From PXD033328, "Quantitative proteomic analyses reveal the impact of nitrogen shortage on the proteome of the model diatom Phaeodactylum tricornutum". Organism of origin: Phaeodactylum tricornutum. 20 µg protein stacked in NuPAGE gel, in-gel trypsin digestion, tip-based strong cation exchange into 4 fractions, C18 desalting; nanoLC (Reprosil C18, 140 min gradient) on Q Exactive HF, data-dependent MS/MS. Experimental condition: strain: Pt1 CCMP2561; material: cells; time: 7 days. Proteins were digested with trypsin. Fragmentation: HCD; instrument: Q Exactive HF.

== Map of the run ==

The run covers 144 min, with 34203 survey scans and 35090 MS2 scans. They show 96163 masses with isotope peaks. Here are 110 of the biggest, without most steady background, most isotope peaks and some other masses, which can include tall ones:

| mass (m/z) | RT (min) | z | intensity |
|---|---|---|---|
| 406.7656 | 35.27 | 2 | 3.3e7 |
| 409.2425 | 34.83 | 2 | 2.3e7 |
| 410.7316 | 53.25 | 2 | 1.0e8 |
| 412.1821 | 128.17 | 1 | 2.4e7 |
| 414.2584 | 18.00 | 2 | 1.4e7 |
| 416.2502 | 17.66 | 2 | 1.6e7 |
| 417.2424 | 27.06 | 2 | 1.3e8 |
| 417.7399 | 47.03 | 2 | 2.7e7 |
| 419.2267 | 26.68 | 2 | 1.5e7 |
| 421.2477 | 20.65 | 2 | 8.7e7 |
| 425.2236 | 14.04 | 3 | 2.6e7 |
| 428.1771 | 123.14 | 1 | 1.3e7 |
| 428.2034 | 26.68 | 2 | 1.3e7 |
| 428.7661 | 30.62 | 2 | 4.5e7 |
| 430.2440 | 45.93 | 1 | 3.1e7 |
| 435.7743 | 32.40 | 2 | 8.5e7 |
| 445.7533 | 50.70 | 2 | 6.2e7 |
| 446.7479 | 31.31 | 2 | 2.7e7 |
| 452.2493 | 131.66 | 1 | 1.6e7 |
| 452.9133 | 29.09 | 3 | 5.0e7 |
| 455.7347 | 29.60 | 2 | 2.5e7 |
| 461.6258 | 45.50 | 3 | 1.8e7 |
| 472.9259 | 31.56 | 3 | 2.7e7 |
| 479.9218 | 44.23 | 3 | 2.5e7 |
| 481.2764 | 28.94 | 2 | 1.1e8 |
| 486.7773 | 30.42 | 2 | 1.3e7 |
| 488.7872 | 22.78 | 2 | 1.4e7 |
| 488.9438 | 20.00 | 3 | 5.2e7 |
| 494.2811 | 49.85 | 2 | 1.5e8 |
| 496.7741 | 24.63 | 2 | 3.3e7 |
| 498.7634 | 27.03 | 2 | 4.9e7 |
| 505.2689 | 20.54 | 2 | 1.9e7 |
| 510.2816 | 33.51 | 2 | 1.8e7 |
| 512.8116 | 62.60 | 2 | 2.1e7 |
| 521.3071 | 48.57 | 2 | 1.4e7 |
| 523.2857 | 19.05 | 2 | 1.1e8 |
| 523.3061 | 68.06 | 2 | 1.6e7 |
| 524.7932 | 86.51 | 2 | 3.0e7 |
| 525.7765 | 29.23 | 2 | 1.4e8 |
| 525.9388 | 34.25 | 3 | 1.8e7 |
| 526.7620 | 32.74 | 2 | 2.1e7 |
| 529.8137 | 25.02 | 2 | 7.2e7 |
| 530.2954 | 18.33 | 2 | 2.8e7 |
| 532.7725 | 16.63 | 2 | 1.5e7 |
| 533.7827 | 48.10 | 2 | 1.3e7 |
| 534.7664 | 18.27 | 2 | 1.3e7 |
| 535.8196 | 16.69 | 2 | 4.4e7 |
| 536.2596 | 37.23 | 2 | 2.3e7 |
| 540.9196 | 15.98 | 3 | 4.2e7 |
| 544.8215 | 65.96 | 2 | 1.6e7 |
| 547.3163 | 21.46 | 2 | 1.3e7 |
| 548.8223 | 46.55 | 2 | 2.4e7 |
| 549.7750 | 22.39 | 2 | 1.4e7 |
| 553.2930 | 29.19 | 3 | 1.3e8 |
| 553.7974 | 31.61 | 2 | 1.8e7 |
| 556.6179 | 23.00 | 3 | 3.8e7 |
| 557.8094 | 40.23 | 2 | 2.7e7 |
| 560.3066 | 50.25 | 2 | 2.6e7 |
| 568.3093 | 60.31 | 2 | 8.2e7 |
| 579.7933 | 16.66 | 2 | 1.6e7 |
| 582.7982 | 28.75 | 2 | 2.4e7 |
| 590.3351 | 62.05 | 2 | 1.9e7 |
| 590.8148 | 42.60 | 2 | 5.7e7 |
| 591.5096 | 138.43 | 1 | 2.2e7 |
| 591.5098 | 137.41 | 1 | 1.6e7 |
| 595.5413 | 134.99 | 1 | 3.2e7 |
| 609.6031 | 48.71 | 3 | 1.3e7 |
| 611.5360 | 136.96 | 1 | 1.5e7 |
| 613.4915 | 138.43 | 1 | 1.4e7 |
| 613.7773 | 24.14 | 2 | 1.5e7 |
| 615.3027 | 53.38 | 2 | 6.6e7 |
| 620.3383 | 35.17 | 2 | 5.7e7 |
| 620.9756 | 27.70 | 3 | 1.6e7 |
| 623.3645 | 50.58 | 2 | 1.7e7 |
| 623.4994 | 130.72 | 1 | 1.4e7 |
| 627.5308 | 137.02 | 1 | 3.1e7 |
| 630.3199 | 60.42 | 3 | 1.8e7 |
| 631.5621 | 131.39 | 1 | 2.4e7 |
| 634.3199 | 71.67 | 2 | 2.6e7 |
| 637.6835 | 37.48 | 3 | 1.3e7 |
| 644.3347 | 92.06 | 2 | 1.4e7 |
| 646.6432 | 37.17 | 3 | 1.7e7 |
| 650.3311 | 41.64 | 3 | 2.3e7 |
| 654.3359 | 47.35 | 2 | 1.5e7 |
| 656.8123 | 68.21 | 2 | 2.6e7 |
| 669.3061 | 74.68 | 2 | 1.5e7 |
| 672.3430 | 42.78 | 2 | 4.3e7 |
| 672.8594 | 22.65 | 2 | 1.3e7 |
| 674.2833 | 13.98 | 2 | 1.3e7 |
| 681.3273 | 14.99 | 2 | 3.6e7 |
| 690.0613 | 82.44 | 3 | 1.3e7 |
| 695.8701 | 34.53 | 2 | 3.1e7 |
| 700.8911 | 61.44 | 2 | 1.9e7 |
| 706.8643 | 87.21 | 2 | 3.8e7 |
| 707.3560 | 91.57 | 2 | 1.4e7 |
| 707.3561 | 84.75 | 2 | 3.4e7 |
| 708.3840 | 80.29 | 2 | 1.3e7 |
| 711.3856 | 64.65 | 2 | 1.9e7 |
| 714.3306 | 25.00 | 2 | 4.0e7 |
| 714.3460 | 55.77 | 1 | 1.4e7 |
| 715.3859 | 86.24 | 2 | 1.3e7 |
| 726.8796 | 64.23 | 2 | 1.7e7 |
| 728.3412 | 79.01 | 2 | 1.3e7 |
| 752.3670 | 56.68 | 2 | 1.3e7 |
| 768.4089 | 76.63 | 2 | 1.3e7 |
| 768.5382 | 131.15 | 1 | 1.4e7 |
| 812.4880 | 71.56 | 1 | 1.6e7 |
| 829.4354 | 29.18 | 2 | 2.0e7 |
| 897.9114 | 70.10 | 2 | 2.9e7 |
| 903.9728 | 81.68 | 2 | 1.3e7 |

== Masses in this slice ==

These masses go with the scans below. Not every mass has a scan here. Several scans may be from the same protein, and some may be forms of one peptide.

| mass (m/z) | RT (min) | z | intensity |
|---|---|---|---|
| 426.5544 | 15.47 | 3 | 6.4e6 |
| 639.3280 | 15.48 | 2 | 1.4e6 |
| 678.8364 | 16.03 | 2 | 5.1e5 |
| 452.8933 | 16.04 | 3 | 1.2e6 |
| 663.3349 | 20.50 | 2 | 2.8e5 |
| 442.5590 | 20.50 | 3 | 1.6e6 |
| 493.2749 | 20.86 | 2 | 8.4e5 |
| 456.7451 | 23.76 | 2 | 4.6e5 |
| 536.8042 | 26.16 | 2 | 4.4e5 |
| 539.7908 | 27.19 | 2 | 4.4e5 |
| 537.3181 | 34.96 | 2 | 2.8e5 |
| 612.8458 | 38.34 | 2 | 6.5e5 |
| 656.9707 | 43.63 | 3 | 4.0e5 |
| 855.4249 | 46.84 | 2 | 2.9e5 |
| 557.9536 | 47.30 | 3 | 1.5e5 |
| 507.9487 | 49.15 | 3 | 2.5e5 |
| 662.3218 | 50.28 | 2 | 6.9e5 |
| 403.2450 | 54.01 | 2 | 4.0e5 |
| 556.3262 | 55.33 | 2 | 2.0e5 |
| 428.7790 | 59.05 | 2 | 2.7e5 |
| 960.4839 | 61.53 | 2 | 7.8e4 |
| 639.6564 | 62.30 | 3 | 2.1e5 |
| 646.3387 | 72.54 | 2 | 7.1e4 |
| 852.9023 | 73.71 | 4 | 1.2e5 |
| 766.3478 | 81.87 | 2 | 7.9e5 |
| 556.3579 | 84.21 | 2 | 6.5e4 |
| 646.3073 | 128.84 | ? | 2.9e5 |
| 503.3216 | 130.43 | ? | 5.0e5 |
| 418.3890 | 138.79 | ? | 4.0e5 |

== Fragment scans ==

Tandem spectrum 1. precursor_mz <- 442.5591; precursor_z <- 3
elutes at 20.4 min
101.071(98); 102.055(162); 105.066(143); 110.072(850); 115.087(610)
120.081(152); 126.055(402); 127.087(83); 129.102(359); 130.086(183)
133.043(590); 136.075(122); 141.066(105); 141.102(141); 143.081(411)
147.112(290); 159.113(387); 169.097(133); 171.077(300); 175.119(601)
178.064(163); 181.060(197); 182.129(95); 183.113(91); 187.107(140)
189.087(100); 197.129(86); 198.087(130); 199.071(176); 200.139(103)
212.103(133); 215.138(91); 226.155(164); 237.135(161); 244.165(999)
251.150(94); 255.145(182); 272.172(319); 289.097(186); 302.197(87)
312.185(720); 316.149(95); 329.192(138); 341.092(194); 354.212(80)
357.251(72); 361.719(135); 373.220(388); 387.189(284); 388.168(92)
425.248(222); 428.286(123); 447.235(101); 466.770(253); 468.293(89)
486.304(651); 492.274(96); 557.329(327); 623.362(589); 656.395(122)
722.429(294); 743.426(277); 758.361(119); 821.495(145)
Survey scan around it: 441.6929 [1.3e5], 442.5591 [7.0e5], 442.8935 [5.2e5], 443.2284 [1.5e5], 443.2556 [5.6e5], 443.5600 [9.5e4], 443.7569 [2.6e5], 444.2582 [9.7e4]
Candidate: ESC[+57.0215]QVVHLTPR
Match probability: 99%
Lower-ranked matches: none
Ion assignments: y1 +R (175.119) | y2 +P (272.172) | y3 +T (373.220) | y4 +L (486.304) | y5 +H (623.362) | y5^2 (312.185) | y6 +V (722.429) | y6^2 (361.719) | y7 +V (821.495) | y2-NH3 (255.145) | y4-H2O (468.293) | y8-NH3^2 (466.770) | b2-H2O (199.071) | a1 (102.055) | a2 (189.087) | C[+57.0215]QV internal (388.168) | imm(Q) (101.071) | imm(H) (110.072) | imm(C(cam)) (133.043)
Another precursor seems to contribute: AASVEALPK, 2+, precursor 443.26. Ions: b2 (143.081) | y1 (147.112) | y2 (244.165) | y3 (357.251) | y4 (428.286) | y5 (557.329) | y6 (656.395) | y7 (743.426)

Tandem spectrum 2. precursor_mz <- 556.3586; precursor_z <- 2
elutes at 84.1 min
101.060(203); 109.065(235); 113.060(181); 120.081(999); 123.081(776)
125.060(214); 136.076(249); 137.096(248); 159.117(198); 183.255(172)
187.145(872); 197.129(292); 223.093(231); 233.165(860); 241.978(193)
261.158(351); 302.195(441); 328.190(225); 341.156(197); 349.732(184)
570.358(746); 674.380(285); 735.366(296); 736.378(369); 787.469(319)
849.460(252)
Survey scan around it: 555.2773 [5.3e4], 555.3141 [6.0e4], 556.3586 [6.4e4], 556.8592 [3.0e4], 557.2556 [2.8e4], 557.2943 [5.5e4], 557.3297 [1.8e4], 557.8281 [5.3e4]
Candidate: ITLTLPVLNK
Match probability: 60%
Lower-ranked matches: none of these 40%
Ion assignments: y2 +NK (261.158) | y5 +PVL (570.358) | b2-H2O (197.129) | a2 (187.145)

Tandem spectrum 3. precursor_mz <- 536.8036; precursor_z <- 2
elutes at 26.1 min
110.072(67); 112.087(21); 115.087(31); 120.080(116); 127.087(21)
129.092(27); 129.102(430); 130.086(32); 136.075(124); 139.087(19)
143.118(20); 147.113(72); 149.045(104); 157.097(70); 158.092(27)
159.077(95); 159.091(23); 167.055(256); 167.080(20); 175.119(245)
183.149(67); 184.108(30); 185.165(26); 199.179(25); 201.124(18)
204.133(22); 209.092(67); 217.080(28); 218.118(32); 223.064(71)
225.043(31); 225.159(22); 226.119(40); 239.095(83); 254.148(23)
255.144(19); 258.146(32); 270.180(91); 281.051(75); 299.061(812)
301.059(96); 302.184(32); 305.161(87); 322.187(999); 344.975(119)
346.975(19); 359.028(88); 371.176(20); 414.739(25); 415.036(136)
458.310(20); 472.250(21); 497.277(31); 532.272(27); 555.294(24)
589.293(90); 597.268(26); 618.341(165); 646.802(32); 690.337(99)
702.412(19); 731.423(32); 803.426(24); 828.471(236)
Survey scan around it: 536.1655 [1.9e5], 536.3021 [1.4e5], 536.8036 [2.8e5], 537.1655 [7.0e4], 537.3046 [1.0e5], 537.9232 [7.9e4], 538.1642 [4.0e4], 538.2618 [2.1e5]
Candidate: GVLLTGPSGSGK
Match probability: 99%
Lower-ranked matches: none
Ion assignments: y1 +K (147.113) | y2 +G (204.133) | y6 (532.272) | y7 +G (589.293) | y8 +T (690.337) | y9 +L (803.426) | b2 +GV (157.097) | b3 +L (270.180) | y1-NH3 (130.086) | b2-H2O (139.087) | a2 (129.102)

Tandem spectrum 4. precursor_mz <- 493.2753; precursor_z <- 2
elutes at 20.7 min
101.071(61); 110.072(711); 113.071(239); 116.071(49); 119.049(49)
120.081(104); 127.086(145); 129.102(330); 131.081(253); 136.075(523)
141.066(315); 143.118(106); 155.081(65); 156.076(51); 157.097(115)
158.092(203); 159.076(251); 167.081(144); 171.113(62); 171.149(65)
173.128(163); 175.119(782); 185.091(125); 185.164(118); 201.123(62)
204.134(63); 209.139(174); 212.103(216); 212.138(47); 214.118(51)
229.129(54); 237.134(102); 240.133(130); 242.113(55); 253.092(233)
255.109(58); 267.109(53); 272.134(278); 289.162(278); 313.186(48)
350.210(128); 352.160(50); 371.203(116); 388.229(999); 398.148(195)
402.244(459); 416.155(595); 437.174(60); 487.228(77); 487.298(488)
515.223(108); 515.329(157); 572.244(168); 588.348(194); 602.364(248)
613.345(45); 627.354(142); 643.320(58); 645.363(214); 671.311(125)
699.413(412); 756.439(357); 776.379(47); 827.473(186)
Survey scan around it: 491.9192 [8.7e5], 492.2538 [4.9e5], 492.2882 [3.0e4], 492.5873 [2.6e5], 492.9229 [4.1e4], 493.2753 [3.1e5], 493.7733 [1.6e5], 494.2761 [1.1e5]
Candidate: GTAGPSLGVAR
Match probability: 99%
Lower-ranked matches: none
Ion assignments: y1 +R (175.119) | y4 +GVA (402.244) | y5 +L (515.329) | y6 +S (602.364) | y7 +P (699.413) | y7^2 (350.210) | y8 +G (756.439) | y9 +A (827.473) | b2 +GT (159.076) | y1-NH3 (158.092) | y2-NH3 (229.129) | b2-H2O (141.066) | b3-H2O (212.103) | a2 (131.081) | GPS internal (242.113)

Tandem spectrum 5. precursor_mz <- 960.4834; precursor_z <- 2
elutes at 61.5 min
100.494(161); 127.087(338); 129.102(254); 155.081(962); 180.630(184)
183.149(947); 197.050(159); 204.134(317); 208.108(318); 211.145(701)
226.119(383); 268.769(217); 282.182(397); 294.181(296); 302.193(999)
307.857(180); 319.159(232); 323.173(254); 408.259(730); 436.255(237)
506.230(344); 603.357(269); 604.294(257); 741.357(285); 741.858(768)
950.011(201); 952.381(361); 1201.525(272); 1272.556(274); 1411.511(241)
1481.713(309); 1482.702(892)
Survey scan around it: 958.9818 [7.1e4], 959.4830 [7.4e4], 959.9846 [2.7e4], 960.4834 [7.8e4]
Candidate: GPAPLPLALAHC[+57.0215]DVGEDGK isolated at M+3
Match probability: 90%
Lower-ranked matches: none
Ion assignments: y2 +GK (204.134) | y3 +D (319.159) | y6 +VGE (604.294) | y14 (1481.713) | y14^2 (741.357) | b2 +GP (155.081) | b3 +A (226.119) | b4 +P (323.173) | b5 +L (436.255) | y1-H2O (129.102) | b3-H2O (208.108) | a2 (127.087) | a5 (408.259) | APL internal (282.182) | PLALAH internal (603.357) | y14^2 M+1 (741.858)

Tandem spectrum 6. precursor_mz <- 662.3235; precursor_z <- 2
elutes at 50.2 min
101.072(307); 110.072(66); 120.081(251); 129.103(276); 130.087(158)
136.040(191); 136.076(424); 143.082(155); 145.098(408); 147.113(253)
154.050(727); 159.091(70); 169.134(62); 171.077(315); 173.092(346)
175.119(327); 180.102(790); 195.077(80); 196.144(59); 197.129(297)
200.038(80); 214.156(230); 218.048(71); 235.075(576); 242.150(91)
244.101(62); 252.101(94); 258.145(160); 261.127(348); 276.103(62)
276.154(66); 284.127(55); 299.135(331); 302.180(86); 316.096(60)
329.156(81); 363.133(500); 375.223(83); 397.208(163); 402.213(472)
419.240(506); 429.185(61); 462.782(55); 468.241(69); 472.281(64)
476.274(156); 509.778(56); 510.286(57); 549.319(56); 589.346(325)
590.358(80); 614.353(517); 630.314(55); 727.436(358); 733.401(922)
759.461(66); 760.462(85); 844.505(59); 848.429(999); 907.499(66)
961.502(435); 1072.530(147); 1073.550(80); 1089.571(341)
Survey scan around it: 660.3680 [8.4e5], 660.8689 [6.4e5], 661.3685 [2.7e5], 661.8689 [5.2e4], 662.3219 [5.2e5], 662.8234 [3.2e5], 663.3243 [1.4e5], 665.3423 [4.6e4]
Candidate: SM[+15.9949]QIDGSGLPFR
Match probability: 99%
Lower-ranked matches: none
Ion assignments: y1 +R (175.119) | y3 +PF (419.240) | y5 +GL (589.346) | y7 +GS (733.401) | y8 +D (848.429) | y10 +QI (1089.571) | b2 +SM[+15.9949] (235.075) | b3 +Q (363.133) | y3-NH3 (402.213) | b2-CH4SO (171.077) | b3-CH4SO (299.135) | SGL internal (258.145) | imm(Q) (101.072) | imm(F) (120.081)

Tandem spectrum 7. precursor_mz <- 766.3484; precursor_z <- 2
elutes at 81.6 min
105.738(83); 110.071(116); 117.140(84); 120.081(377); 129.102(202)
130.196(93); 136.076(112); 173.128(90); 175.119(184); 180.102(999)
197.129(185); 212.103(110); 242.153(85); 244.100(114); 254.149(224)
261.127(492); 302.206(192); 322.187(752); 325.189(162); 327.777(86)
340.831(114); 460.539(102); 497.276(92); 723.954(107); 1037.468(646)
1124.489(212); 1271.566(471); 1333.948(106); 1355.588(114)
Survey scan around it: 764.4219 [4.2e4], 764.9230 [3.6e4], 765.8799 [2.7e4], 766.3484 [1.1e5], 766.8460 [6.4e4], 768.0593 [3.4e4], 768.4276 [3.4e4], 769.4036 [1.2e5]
Candidate: IM[+15.9949]FSPWTESDFR
Match probability: 90%
Lower-ranked matches: none
Ion assignments: y1 +R (175.119) | y2 +F (322.187) | y8 (1037.468) | y10 +FS (1271.566) | b2 +IM[+15.9949] (261.127) | b2-CH4SO (197.129) | imm(F) (120.081)

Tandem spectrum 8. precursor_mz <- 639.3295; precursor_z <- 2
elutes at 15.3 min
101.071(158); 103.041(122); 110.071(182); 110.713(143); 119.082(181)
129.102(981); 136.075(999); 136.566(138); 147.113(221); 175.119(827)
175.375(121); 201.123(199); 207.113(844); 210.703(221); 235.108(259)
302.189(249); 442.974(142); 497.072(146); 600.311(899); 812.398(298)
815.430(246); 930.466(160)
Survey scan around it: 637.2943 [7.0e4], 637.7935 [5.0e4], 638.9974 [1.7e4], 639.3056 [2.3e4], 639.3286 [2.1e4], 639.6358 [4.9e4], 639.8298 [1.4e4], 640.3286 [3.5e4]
Candidate: AYLDSKPVNDR
Match probability: 99%
Lower-ranked matches: none
Ion assignments: y1 +R (175.119) | y5 (600.311) | y7 +SK (815.430) | y8 +D (930.466) | b2 +AY (235.108) | a2 (207.113) | imm(Y) (136.075)

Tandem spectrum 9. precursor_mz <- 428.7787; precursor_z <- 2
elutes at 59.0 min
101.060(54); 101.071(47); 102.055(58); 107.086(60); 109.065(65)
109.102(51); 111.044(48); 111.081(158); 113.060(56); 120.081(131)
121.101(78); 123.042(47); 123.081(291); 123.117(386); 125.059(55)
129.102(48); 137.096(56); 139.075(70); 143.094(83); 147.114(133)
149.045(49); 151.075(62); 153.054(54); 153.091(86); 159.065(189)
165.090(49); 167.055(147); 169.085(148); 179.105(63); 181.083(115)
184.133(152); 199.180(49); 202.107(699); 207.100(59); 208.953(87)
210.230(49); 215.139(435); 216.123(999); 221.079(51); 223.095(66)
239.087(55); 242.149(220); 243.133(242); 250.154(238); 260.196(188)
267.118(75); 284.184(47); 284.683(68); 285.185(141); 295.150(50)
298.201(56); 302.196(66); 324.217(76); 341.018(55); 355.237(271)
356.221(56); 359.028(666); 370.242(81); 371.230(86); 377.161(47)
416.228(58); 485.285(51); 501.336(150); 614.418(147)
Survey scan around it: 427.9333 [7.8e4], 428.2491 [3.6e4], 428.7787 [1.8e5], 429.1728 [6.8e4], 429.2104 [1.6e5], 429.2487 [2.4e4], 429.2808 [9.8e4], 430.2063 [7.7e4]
Candidate: LEILQIK
Match probability: 85%
Lower-ranked matches: none of these 15%
Ion assignments: y1 +K (147.114) | y2 +I (260.196) | y4 +LQ (501.336) | y5 +I (614.418) | b2 +LE (243.133) | b3 +I (356.221) | y1-H2O (129.102) | y3-H2O (370.242) | y3-NH3 (371.230) | a2 (215.139) | imm(Q) (101.071) | imm(E) (102.055)

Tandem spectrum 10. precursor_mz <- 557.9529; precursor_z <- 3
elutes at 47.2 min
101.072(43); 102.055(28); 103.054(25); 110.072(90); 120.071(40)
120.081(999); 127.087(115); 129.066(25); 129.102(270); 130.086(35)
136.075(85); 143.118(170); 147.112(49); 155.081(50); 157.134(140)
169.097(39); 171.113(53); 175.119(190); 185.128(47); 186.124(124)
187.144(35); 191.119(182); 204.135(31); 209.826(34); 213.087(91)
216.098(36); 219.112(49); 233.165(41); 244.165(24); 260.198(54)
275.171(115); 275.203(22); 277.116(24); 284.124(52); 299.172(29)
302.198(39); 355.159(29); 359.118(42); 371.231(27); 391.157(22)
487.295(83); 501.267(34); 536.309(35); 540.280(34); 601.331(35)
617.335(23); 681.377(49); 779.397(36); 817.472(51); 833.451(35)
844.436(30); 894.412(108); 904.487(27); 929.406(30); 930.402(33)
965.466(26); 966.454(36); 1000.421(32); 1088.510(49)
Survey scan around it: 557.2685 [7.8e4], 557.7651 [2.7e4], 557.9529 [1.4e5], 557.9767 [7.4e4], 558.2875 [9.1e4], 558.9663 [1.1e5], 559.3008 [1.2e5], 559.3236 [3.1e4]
Candidate: AVQATLDEYGHAAGLR
Match probability: 90%
Lower-ranked matches: none
Ion assignments: y1 +R (175.119) | y5 (487.295) | y7 +GH (681.377) | y8 +Y (844.436) | y10 +DE (1088.510) | b2 +AV (171.113) | b3 +Q (299.172) | a2 (143.118) | imm(Q) (101.072) | imm(E) (102.055) | imm(H) (110.072) | imm(Y) (136.075)

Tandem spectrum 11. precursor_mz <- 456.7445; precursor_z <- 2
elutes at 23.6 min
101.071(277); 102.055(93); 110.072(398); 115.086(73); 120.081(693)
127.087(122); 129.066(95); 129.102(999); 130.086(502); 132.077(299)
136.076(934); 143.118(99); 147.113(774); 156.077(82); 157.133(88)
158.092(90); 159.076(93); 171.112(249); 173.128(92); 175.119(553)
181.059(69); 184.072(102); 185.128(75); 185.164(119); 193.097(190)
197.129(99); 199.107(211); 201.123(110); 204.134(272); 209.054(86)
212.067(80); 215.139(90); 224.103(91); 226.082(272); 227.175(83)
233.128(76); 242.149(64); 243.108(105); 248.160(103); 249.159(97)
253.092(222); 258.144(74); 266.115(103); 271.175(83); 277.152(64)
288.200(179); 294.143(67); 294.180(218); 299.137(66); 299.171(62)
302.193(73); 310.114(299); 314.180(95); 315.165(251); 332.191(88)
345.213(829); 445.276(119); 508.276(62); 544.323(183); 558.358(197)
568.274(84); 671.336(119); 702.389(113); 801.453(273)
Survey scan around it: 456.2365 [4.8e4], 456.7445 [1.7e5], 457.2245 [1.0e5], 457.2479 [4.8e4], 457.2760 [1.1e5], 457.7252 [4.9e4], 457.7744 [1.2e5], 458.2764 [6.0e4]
Candidate: GAIYYPTK
Match probability: 99%
Lower-ranked matches: none
Ion assignments: y1 +K (147.113) | y2 +T (248.160) | y3 +P (345.213) | y4 +Y (508.276) | y5 +Y (671.336) | b2 +GA (129.066) | b3 +I (242.149) | b5 +YY (568.274) | y1-H2O (129.102) | y1-NH3 (130.086) | a2 (101.071) | imm(Y) (136.076)

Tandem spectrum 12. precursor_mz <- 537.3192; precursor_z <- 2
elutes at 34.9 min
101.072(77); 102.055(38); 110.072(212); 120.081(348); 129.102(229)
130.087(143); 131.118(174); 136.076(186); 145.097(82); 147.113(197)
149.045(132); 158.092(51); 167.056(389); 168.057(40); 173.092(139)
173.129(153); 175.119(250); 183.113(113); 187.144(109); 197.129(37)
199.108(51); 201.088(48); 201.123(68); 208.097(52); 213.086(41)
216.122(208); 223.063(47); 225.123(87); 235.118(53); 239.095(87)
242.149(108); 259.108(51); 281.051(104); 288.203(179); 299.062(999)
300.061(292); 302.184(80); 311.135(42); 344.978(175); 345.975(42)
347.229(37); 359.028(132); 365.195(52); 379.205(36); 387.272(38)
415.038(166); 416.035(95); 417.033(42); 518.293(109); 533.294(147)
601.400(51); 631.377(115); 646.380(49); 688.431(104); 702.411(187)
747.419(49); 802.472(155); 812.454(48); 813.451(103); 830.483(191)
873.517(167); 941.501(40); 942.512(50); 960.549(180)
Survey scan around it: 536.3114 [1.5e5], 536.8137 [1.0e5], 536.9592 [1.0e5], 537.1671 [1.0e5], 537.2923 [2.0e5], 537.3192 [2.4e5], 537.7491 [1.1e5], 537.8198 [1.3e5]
Candidate: ISANSTLIVR
Match probability: 99%
Lower-ranked matches: none
Ion assignments: y1 +R (175.119) | y3 +IV (387.272) | y5 +TL (601.400) | y6 +S (688.431) | y7 +N (802.472) | y8 +A (873.517) | y9 +S (960.549) | b2 +IS (201.123) | y1-NH3 (158.092) | b2-H2O (183.113) | a2 (173.129)

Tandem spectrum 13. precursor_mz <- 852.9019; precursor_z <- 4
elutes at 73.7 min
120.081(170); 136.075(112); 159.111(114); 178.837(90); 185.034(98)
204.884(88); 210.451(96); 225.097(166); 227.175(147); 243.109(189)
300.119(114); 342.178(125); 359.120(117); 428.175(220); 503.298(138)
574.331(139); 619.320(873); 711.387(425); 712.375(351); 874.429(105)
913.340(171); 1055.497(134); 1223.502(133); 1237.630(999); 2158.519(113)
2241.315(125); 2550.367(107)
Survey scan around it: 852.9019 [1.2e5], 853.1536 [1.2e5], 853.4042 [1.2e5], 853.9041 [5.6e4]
Candidate: SHPDSNM[+15.9949]GALENDFLNQVSVPSDQVHAINTR
Match probability: 60%
Lower-ranked matches: none of these 40%
Ion assignments: y4 (503.298) | y5 +A (574.331) | y6 +H (711.387) | y11 (1237.630) | y11^2 (619.320) | y13^2 +SV (712.375) | b2 +SH (225.097) | b9 (913.340) | y16-NH3^2 (874.429) | NQ internal (243.109) | PDS internal (300.119) | NQV internal (342.178) | END internal (359.120) | PSDQ internal (428.175) | imm(F) (120.081)

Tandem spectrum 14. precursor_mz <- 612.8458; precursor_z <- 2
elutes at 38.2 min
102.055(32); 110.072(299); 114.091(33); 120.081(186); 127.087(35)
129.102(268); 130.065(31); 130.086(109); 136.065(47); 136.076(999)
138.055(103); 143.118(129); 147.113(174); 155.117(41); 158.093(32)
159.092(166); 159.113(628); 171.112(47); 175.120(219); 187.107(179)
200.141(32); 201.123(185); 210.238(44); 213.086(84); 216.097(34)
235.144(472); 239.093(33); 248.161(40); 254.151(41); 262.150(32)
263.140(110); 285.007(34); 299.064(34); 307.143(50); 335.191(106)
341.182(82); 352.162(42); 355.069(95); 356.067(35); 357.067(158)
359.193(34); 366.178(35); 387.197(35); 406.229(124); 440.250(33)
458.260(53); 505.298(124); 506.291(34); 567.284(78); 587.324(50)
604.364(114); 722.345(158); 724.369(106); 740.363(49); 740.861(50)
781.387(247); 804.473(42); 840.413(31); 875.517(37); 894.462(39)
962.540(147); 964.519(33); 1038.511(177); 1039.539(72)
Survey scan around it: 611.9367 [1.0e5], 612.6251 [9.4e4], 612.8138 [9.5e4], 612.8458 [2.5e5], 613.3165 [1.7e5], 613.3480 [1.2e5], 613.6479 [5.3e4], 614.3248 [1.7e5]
Candidate: VYSASLVVASTK
Match probability: 99%
Lower-ranked matches: none
Ion assignments: y1 +K (147.113) | y2 +T (248.161) | y3 +S (335.191) | y4 +A (406.229) | y5 +V (505.298) | y6 +V (604.364) | y8 +SL (804.473) | y9 +A (875.517) | y10 +S (962.540) | b2 +VY (263.140) | y1-H2O (129.102) | y1-NH3 (130.086) | a2 (235.144) | SASL internal (359.193) | imm(Y) (136.076)

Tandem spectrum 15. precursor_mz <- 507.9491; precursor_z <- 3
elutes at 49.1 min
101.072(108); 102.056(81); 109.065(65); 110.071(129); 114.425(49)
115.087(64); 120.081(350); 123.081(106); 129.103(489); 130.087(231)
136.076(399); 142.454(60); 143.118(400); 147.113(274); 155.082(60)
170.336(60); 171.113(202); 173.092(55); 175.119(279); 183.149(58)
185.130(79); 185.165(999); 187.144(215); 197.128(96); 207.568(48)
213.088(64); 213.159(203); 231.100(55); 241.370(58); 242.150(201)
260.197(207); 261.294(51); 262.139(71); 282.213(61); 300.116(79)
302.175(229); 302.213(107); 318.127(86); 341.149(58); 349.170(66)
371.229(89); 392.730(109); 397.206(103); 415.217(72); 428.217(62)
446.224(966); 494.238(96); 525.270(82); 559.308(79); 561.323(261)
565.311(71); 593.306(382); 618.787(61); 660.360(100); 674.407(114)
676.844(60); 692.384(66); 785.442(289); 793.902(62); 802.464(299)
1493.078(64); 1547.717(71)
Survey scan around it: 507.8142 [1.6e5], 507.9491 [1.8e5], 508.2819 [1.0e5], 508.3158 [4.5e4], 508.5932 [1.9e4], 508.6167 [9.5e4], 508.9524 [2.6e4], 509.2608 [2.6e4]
Candidate: LGHGEVVGLTLPSDK
Match probability: 99%
Lower-ranked matches: none
Ion assignments: y1 +K (147.113) | y2 +D (262.139) | y3 +S (349.170) | y4 +P (446.224) | y5 +L (559.308) | y6 +T (660.360) | b2 +LG (171.113) | b5 +HGE (494.238) | b6 +V (593.306) | b7 +V (692.384) | y1-H2O (129.103) | y1-NH3 (130.087) | y4-H2O (428.217) | a2 (143.118) | a6 (565.311) | VGLT internal (371.229) | imm(E) (102.056) | imm(H) (110.071)

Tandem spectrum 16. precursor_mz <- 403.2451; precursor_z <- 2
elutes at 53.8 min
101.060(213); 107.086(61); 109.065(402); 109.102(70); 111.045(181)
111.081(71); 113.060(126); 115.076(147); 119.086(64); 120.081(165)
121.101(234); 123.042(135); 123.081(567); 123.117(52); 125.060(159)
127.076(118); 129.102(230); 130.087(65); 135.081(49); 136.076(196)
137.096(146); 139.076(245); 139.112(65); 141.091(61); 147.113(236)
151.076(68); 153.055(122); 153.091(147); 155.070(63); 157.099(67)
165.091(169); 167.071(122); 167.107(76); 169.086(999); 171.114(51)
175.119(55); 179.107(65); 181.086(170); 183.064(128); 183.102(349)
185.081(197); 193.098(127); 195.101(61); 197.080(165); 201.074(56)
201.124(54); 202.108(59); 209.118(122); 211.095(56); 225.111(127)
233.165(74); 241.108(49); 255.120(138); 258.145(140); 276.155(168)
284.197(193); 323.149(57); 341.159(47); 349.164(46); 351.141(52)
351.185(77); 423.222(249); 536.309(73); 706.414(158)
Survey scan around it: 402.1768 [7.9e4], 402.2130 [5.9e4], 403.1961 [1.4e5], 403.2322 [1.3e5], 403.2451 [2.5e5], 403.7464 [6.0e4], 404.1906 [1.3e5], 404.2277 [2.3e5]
Candidate: VGLLFEK
Match probability: 99%
Lower-ranked matches: none
Ion assignments: y1 +K (147.113) | y2 +E (276.155) | y3 +F (423.222) | y4 +L (536.309) | y6 +GL (706.414) | b2 +VG (157.099) | y1-NH3 (130.087) | y2-H2O (258.145) | a2 (129.102) | imm(F) (120.081)

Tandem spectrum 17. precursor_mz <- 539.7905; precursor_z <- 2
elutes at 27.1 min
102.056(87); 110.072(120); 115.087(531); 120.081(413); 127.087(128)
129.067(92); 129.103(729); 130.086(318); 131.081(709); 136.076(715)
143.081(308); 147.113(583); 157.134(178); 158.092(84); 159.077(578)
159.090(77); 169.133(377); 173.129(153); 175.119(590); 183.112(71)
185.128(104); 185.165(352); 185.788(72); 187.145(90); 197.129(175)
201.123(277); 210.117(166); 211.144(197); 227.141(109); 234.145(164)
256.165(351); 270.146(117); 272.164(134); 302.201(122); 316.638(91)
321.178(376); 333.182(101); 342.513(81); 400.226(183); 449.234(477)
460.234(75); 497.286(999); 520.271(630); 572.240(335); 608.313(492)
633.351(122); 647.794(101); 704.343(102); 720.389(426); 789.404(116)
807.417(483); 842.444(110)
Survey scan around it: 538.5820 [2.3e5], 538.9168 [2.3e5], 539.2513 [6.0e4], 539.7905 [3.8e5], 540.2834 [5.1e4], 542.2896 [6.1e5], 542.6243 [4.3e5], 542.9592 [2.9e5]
Candidate: SALSSIAGASSK
Match probability: 99%
Lower-ranked matches: none
Ion assignments: y1 +K (147.113) | y2 +S (234.145) | y3 +S (321.178) | y5 +GA (449.234) | y6 +A (520.271) | y7 +I (633.351) | y8 +S (720.389) | y9 +S (807.417) | b2 +SA (159.077) | b3 +L (272.164) | y1-H2O (129.103) | y1-NH3 (130.086) | y9-H2O (789.404) | a2 (131.081)

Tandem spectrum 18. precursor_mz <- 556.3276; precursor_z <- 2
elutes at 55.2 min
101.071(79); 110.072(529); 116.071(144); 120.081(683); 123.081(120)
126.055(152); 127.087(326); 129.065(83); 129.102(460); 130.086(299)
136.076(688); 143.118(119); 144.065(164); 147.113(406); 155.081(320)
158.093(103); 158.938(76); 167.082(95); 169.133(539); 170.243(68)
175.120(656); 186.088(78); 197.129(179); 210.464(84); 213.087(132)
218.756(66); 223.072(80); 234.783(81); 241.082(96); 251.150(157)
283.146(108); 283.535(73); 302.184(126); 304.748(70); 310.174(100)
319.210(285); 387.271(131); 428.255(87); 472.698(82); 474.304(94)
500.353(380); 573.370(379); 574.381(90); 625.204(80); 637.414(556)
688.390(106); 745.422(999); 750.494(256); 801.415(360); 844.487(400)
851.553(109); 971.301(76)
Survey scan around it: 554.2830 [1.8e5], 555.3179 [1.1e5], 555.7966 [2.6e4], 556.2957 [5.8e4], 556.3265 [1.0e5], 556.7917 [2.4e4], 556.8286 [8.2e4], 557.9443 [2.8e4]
Candidate: IGPVGDVSLVR
Match probability: 99%
Lower-ranked matches: none
Ion assignments: y1 +R (175.120) | y3 +LV (387.271) | y4 +S (474.304) | y5 +V (573.370) | y6 +D (688.390) | y7 +G (745.422) | y8 +V (844.487) | y1-NH3 (158.093) | a2 (143.118)

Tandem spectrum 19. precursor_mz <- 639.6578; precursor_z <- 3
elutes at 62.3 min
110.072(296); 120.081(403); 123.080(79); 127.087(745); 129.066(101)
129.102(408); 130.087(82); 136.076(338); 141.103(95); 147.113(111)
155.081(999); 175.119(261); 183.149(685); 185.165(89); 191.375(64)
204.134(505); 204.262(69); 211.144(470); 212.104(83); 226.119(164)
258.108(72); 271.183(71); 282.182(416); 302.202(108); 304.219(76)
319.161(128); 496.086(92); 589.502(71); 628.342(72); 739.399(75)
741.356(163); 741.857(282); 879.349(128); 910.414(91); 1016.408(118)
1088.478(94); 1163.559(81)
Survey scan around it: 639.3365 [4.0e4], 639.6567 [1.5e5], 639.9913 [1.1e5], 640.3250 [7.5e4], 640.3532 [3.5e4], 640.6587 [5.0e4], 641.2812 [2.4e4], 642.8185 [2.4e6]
Candidate: GPAPLPLALAHC[+57.0215]DVGEDGK
Match probability: 90%
Lower-ranked matches: none
Ion assignments: y1 +K (147.113) | y2 +G (204.134) | y3 +D (319.161) | y8 (879.349) | y9 +H (1016.408) | y14^2 (741.356) | b2 +GP (155.081) | b3 +A (226.119) | y1-H2O (129.102) | y1-NH3 (130.087) | a2 (127.087) | PL-CO internal (183.149) | PL internal (211.144) | APL internal (282.182) | imm(H) (110.072) | y14^2 M+1 (741.857)

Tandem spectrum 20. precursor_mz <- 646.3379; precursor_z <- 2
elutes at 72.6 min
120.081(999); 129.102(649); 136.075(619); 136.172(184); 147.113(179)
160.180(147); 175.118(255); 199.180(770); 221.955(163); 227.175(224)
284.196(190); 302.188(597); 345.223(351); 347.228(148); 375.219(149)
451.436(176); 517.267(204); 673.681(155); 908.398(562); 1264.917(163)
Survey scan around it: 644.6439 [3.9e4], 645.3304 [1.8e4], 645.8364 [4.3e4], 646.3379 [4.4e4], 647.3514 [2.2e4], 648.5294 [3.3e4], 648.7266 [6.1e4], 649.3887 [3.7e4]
Candidate: ILGVFEDGDGLR isolated at M+1
Match probability: 99%
Lower-ranked matches: none
Ion assignments: y1 +R (175.118) | y3 +GL (345.223) | y5 +GD (517.267) | y8 +FED (908.398) | b2 +IL (227.175) | b3 +G (284.196) | a2 (199.180) | imm(F) (120.081)

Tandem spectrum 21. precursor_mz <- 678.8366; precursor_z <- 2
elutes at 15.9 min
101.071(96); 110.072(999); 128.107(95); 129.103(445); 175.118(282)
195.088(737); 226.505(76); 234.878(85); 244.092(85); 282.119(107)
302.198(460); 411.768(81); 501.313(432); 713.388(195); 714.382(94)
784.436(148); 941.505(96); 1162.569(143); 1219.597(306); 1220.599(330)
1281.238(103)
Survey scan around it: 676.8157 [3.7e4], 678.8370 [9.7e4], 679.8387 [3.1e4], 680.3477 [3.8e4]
Candidate: HGSQYAPDGAVVR
Match probability: 99%
Lower-ranked matches: none
Ion assignments: y1 +R (175.118) | y5 (501.313) | y7 +PD (713.388) | y8 +A (784.436) | y11 +SQY (1162.569) | y12 +G (1219.597) | b2 +HG (195.088) | b3 +S (282.119) | DGA internal (244.092) | imm(Q) (101.071) | imm(H) (110.072) | y12 M+1 (1220.599)

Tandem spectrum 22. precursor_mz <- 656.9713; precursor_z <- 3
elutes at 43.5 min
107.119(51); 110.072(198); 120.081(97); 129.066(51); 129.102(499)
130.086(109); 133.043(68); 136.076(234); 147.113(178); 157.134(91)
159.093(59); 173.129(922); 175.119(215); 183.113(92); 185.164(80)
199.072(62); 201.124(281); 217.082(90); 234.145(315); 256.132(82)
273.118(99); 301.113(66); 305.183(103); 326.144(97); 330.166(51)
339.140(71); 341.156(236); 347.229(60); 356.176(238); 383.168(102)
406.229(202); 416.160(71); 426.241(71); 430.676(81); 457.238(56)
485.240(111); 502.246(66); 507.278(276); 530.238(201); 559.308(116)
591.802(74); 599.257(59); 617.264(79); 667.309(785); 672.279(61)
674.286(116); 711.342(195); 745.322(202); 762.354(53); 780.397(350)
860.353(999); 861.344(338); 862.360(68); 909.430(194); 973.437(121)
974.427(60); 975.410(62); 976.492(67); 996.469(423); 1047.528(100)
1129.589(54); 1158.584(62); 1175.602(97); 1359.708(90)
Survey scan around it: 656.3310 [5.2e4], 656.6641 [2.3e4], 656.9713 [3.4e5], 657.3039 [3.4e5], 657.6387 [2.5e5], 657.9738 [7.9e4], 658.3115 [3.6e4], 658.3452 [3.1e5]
Candidate: STHGFSGADISEIC[+57.0215]TTASK
Match probability: 99%
Lower-ranked matches: none
Ion assignments: y1 +K (147.113) | y2 +S (234.145) | y3 +A (305.183) | y4 +T (406.229) | y5 +T (507.278) | y6 +C[+57.0215] (667.309) | y7 +I (780.397) | y8 +E (909.430) | y9 +S (996.469) | b3 +STH (326.144) | b4 +G (383.168) | b5 +F (530.238) | b6 +S (617.264) | b7 +G (674.286) | b8 +A (745.322) | b9 +D (860.353) | b9^2 (430.676) | b10 +I (973.437) | y1-H2O (129.102) | y1-NH3 (130.086) | y14-H2O^2 (711.342) | b6-H2O (599.257) | GA internal (129.066) | IS-CO internal (173.129) | IS-H2O internal (183.113) | SE-H2O internal (199.072) | IS internal (201.124) | SE internal (217.082) | ISE internal (330.166) | imm(H) (110.072) | imm(F) (120.081) | imm(C(cam)) (133.043)

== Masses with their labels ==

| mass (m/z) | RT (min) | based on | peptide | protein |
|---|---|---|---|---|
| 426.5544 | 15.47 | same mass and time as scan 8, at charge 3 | AYLDSKPVNDR | plastoquinol--plastocyanin reductase (B5Y3C9) |
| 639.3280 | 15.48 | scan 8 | AYLDSKPVNDR | plastoquinol--plastocyanin reductase (B5Y3C9) |
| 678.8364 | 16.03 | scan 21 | HGSQYAPDGAVVR | plastoquinol--plastocyanin reductase (B5Y3C9) |
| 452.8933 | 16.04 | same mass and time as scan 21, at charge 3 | HGSQYAPDGAVVR | plastoquinol--plastocyanin reductase (B5Y3C9) |
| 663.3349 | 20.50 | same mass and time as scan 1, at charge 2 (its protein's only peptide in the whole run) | ESC[+57.0215]QVVHLTPR | Nudix hydrolase domain-containing protein (A0A8J9WZC2) (rests on one peptide) |
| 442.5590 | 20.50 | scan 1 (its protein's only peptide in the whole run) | ESC[+57.0215]QVVHLTPR | Nudix hydrolase domain-containing protein (A0A8J9WZC2) (rests on one peptide) |
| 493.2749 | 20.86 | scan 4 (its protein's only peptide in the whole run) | GTAGPSLGVAR | DWNN domain-containing protein (B7G0Q1) (rests on one peptide) |
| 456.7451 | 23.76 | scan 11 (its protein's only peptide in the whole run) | GAIYYPTK | Uncharacterized protein (B7G929) (rests on one peptide) |
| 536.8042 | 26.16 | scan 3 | GVLLTGPSGSGK | sCdc48 |
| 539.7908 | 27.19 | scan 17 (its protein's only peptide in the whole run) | SALSSIAGASSK | Dynein intermediate chain (B7G1Z9) (rests on one peptide) |
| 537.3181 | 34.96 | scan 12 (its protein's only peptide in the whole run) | ISANSTLIVR | UTP-monosaccharide-1-phosphate uridylyltransferase (B7FZ25) (rests on one peptide) |
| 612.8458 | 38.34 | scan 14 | VYSASLVVASTK | 6-phosphogluconolactonase (A0A8J9SXQ6) |
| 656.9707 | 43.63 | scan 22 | STHGFSGADISEIC[+57.0215]TTASK | sCdc48 |
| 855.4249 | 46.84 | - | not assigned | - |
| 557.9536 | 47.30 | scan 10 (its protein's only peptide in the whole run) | AVQATLDEYGHAAGLR | Uncharacterized protein (A0A8J9TLV0) (rests on one peptide) |
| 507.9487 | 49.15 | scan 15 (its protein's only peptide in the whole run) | LGHGEVVGLTLPSDK | Peptide-methionine (S)-S-oxide reductase (A0A8J9TJI1) (rests on one peptide) |
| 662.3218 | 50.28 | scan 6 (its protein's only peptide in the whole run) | SM[+15.9949]QIDGSGLPFR | Serine aminopeptidase S33 domain-containing protein (B7FRY8) (rests on one peptide) |
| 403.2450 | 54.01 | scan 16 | VGLLFEK | Plastid lipid-associated protein/fibrillin conserved domain-containing protein (B5Y4N5) |
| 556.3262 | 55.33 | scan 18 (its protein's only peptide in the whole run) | IGPVGDVSLVR | RRM domain-containing protein (A0A8J9TDL2) (rests on one peptide) |
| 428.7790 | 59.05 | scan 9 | LEILQIK | sCdc48 |
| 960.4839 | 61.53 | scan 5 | GPAPLPLALAHC[+57.0215]DVGEDGK isolated at M+3 | plastoquinol--plastocyanin reductase (B5Y3C9) |
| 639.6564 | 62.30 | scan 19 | GPAPLPLALAHC[+57.0215]DVGEDGK | plastoquinol--plastocyanin reductase (B5Y3C9) |
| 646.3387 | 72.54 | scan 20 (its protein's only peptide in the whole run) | ILGVFEDGDGLR isolated at M+1 | Uncharacterized protein (B7G929) (rests on one peptide) |
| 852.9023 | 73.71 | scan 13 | SHPDSNM[+15.9949]GALENDFLNQVSVPSDQVHAINTR (uncertain) | 6-phosphogluconolactonase (A0A8J9SXQ6), if the peptide is right |
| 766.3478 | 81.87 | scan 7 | IM[+15.9949]FSPWTESDFR | plastoquinol--plastocyanin reductase (B5Y3C9) |
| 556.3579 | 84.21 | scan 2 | ITLTLPVLNK (uncertain) | 6-phosphogluconolactonase (A0A8J9SXQ6), if the peptide is right |
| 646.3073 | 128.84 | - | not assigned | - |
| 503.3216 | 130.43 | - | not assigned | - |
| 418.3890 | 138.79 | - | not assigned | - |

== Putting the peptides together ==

- Scans 3, 9 and 22: 3 peptides of Cell division cycle protein 48 (sCdc48, B7G1T3). These scans cover residues 367-378, 509-515 and 809-827 of its 930 residues.
- Scans 5, 7, 8, 19 and 21: 4 peptides of plastoquinol--plastocyanin reductase (PHATR_13358, B5Y3C9). These scans cover residues 66-76 and 127-170 of its 178 residues.
- Scans 11 and 20: 2 peptides of Uncharacterized protein (PHATRDRAFT_48974, B7G929). These scans cover residues 298-305 and 359-370 of its 374 residues.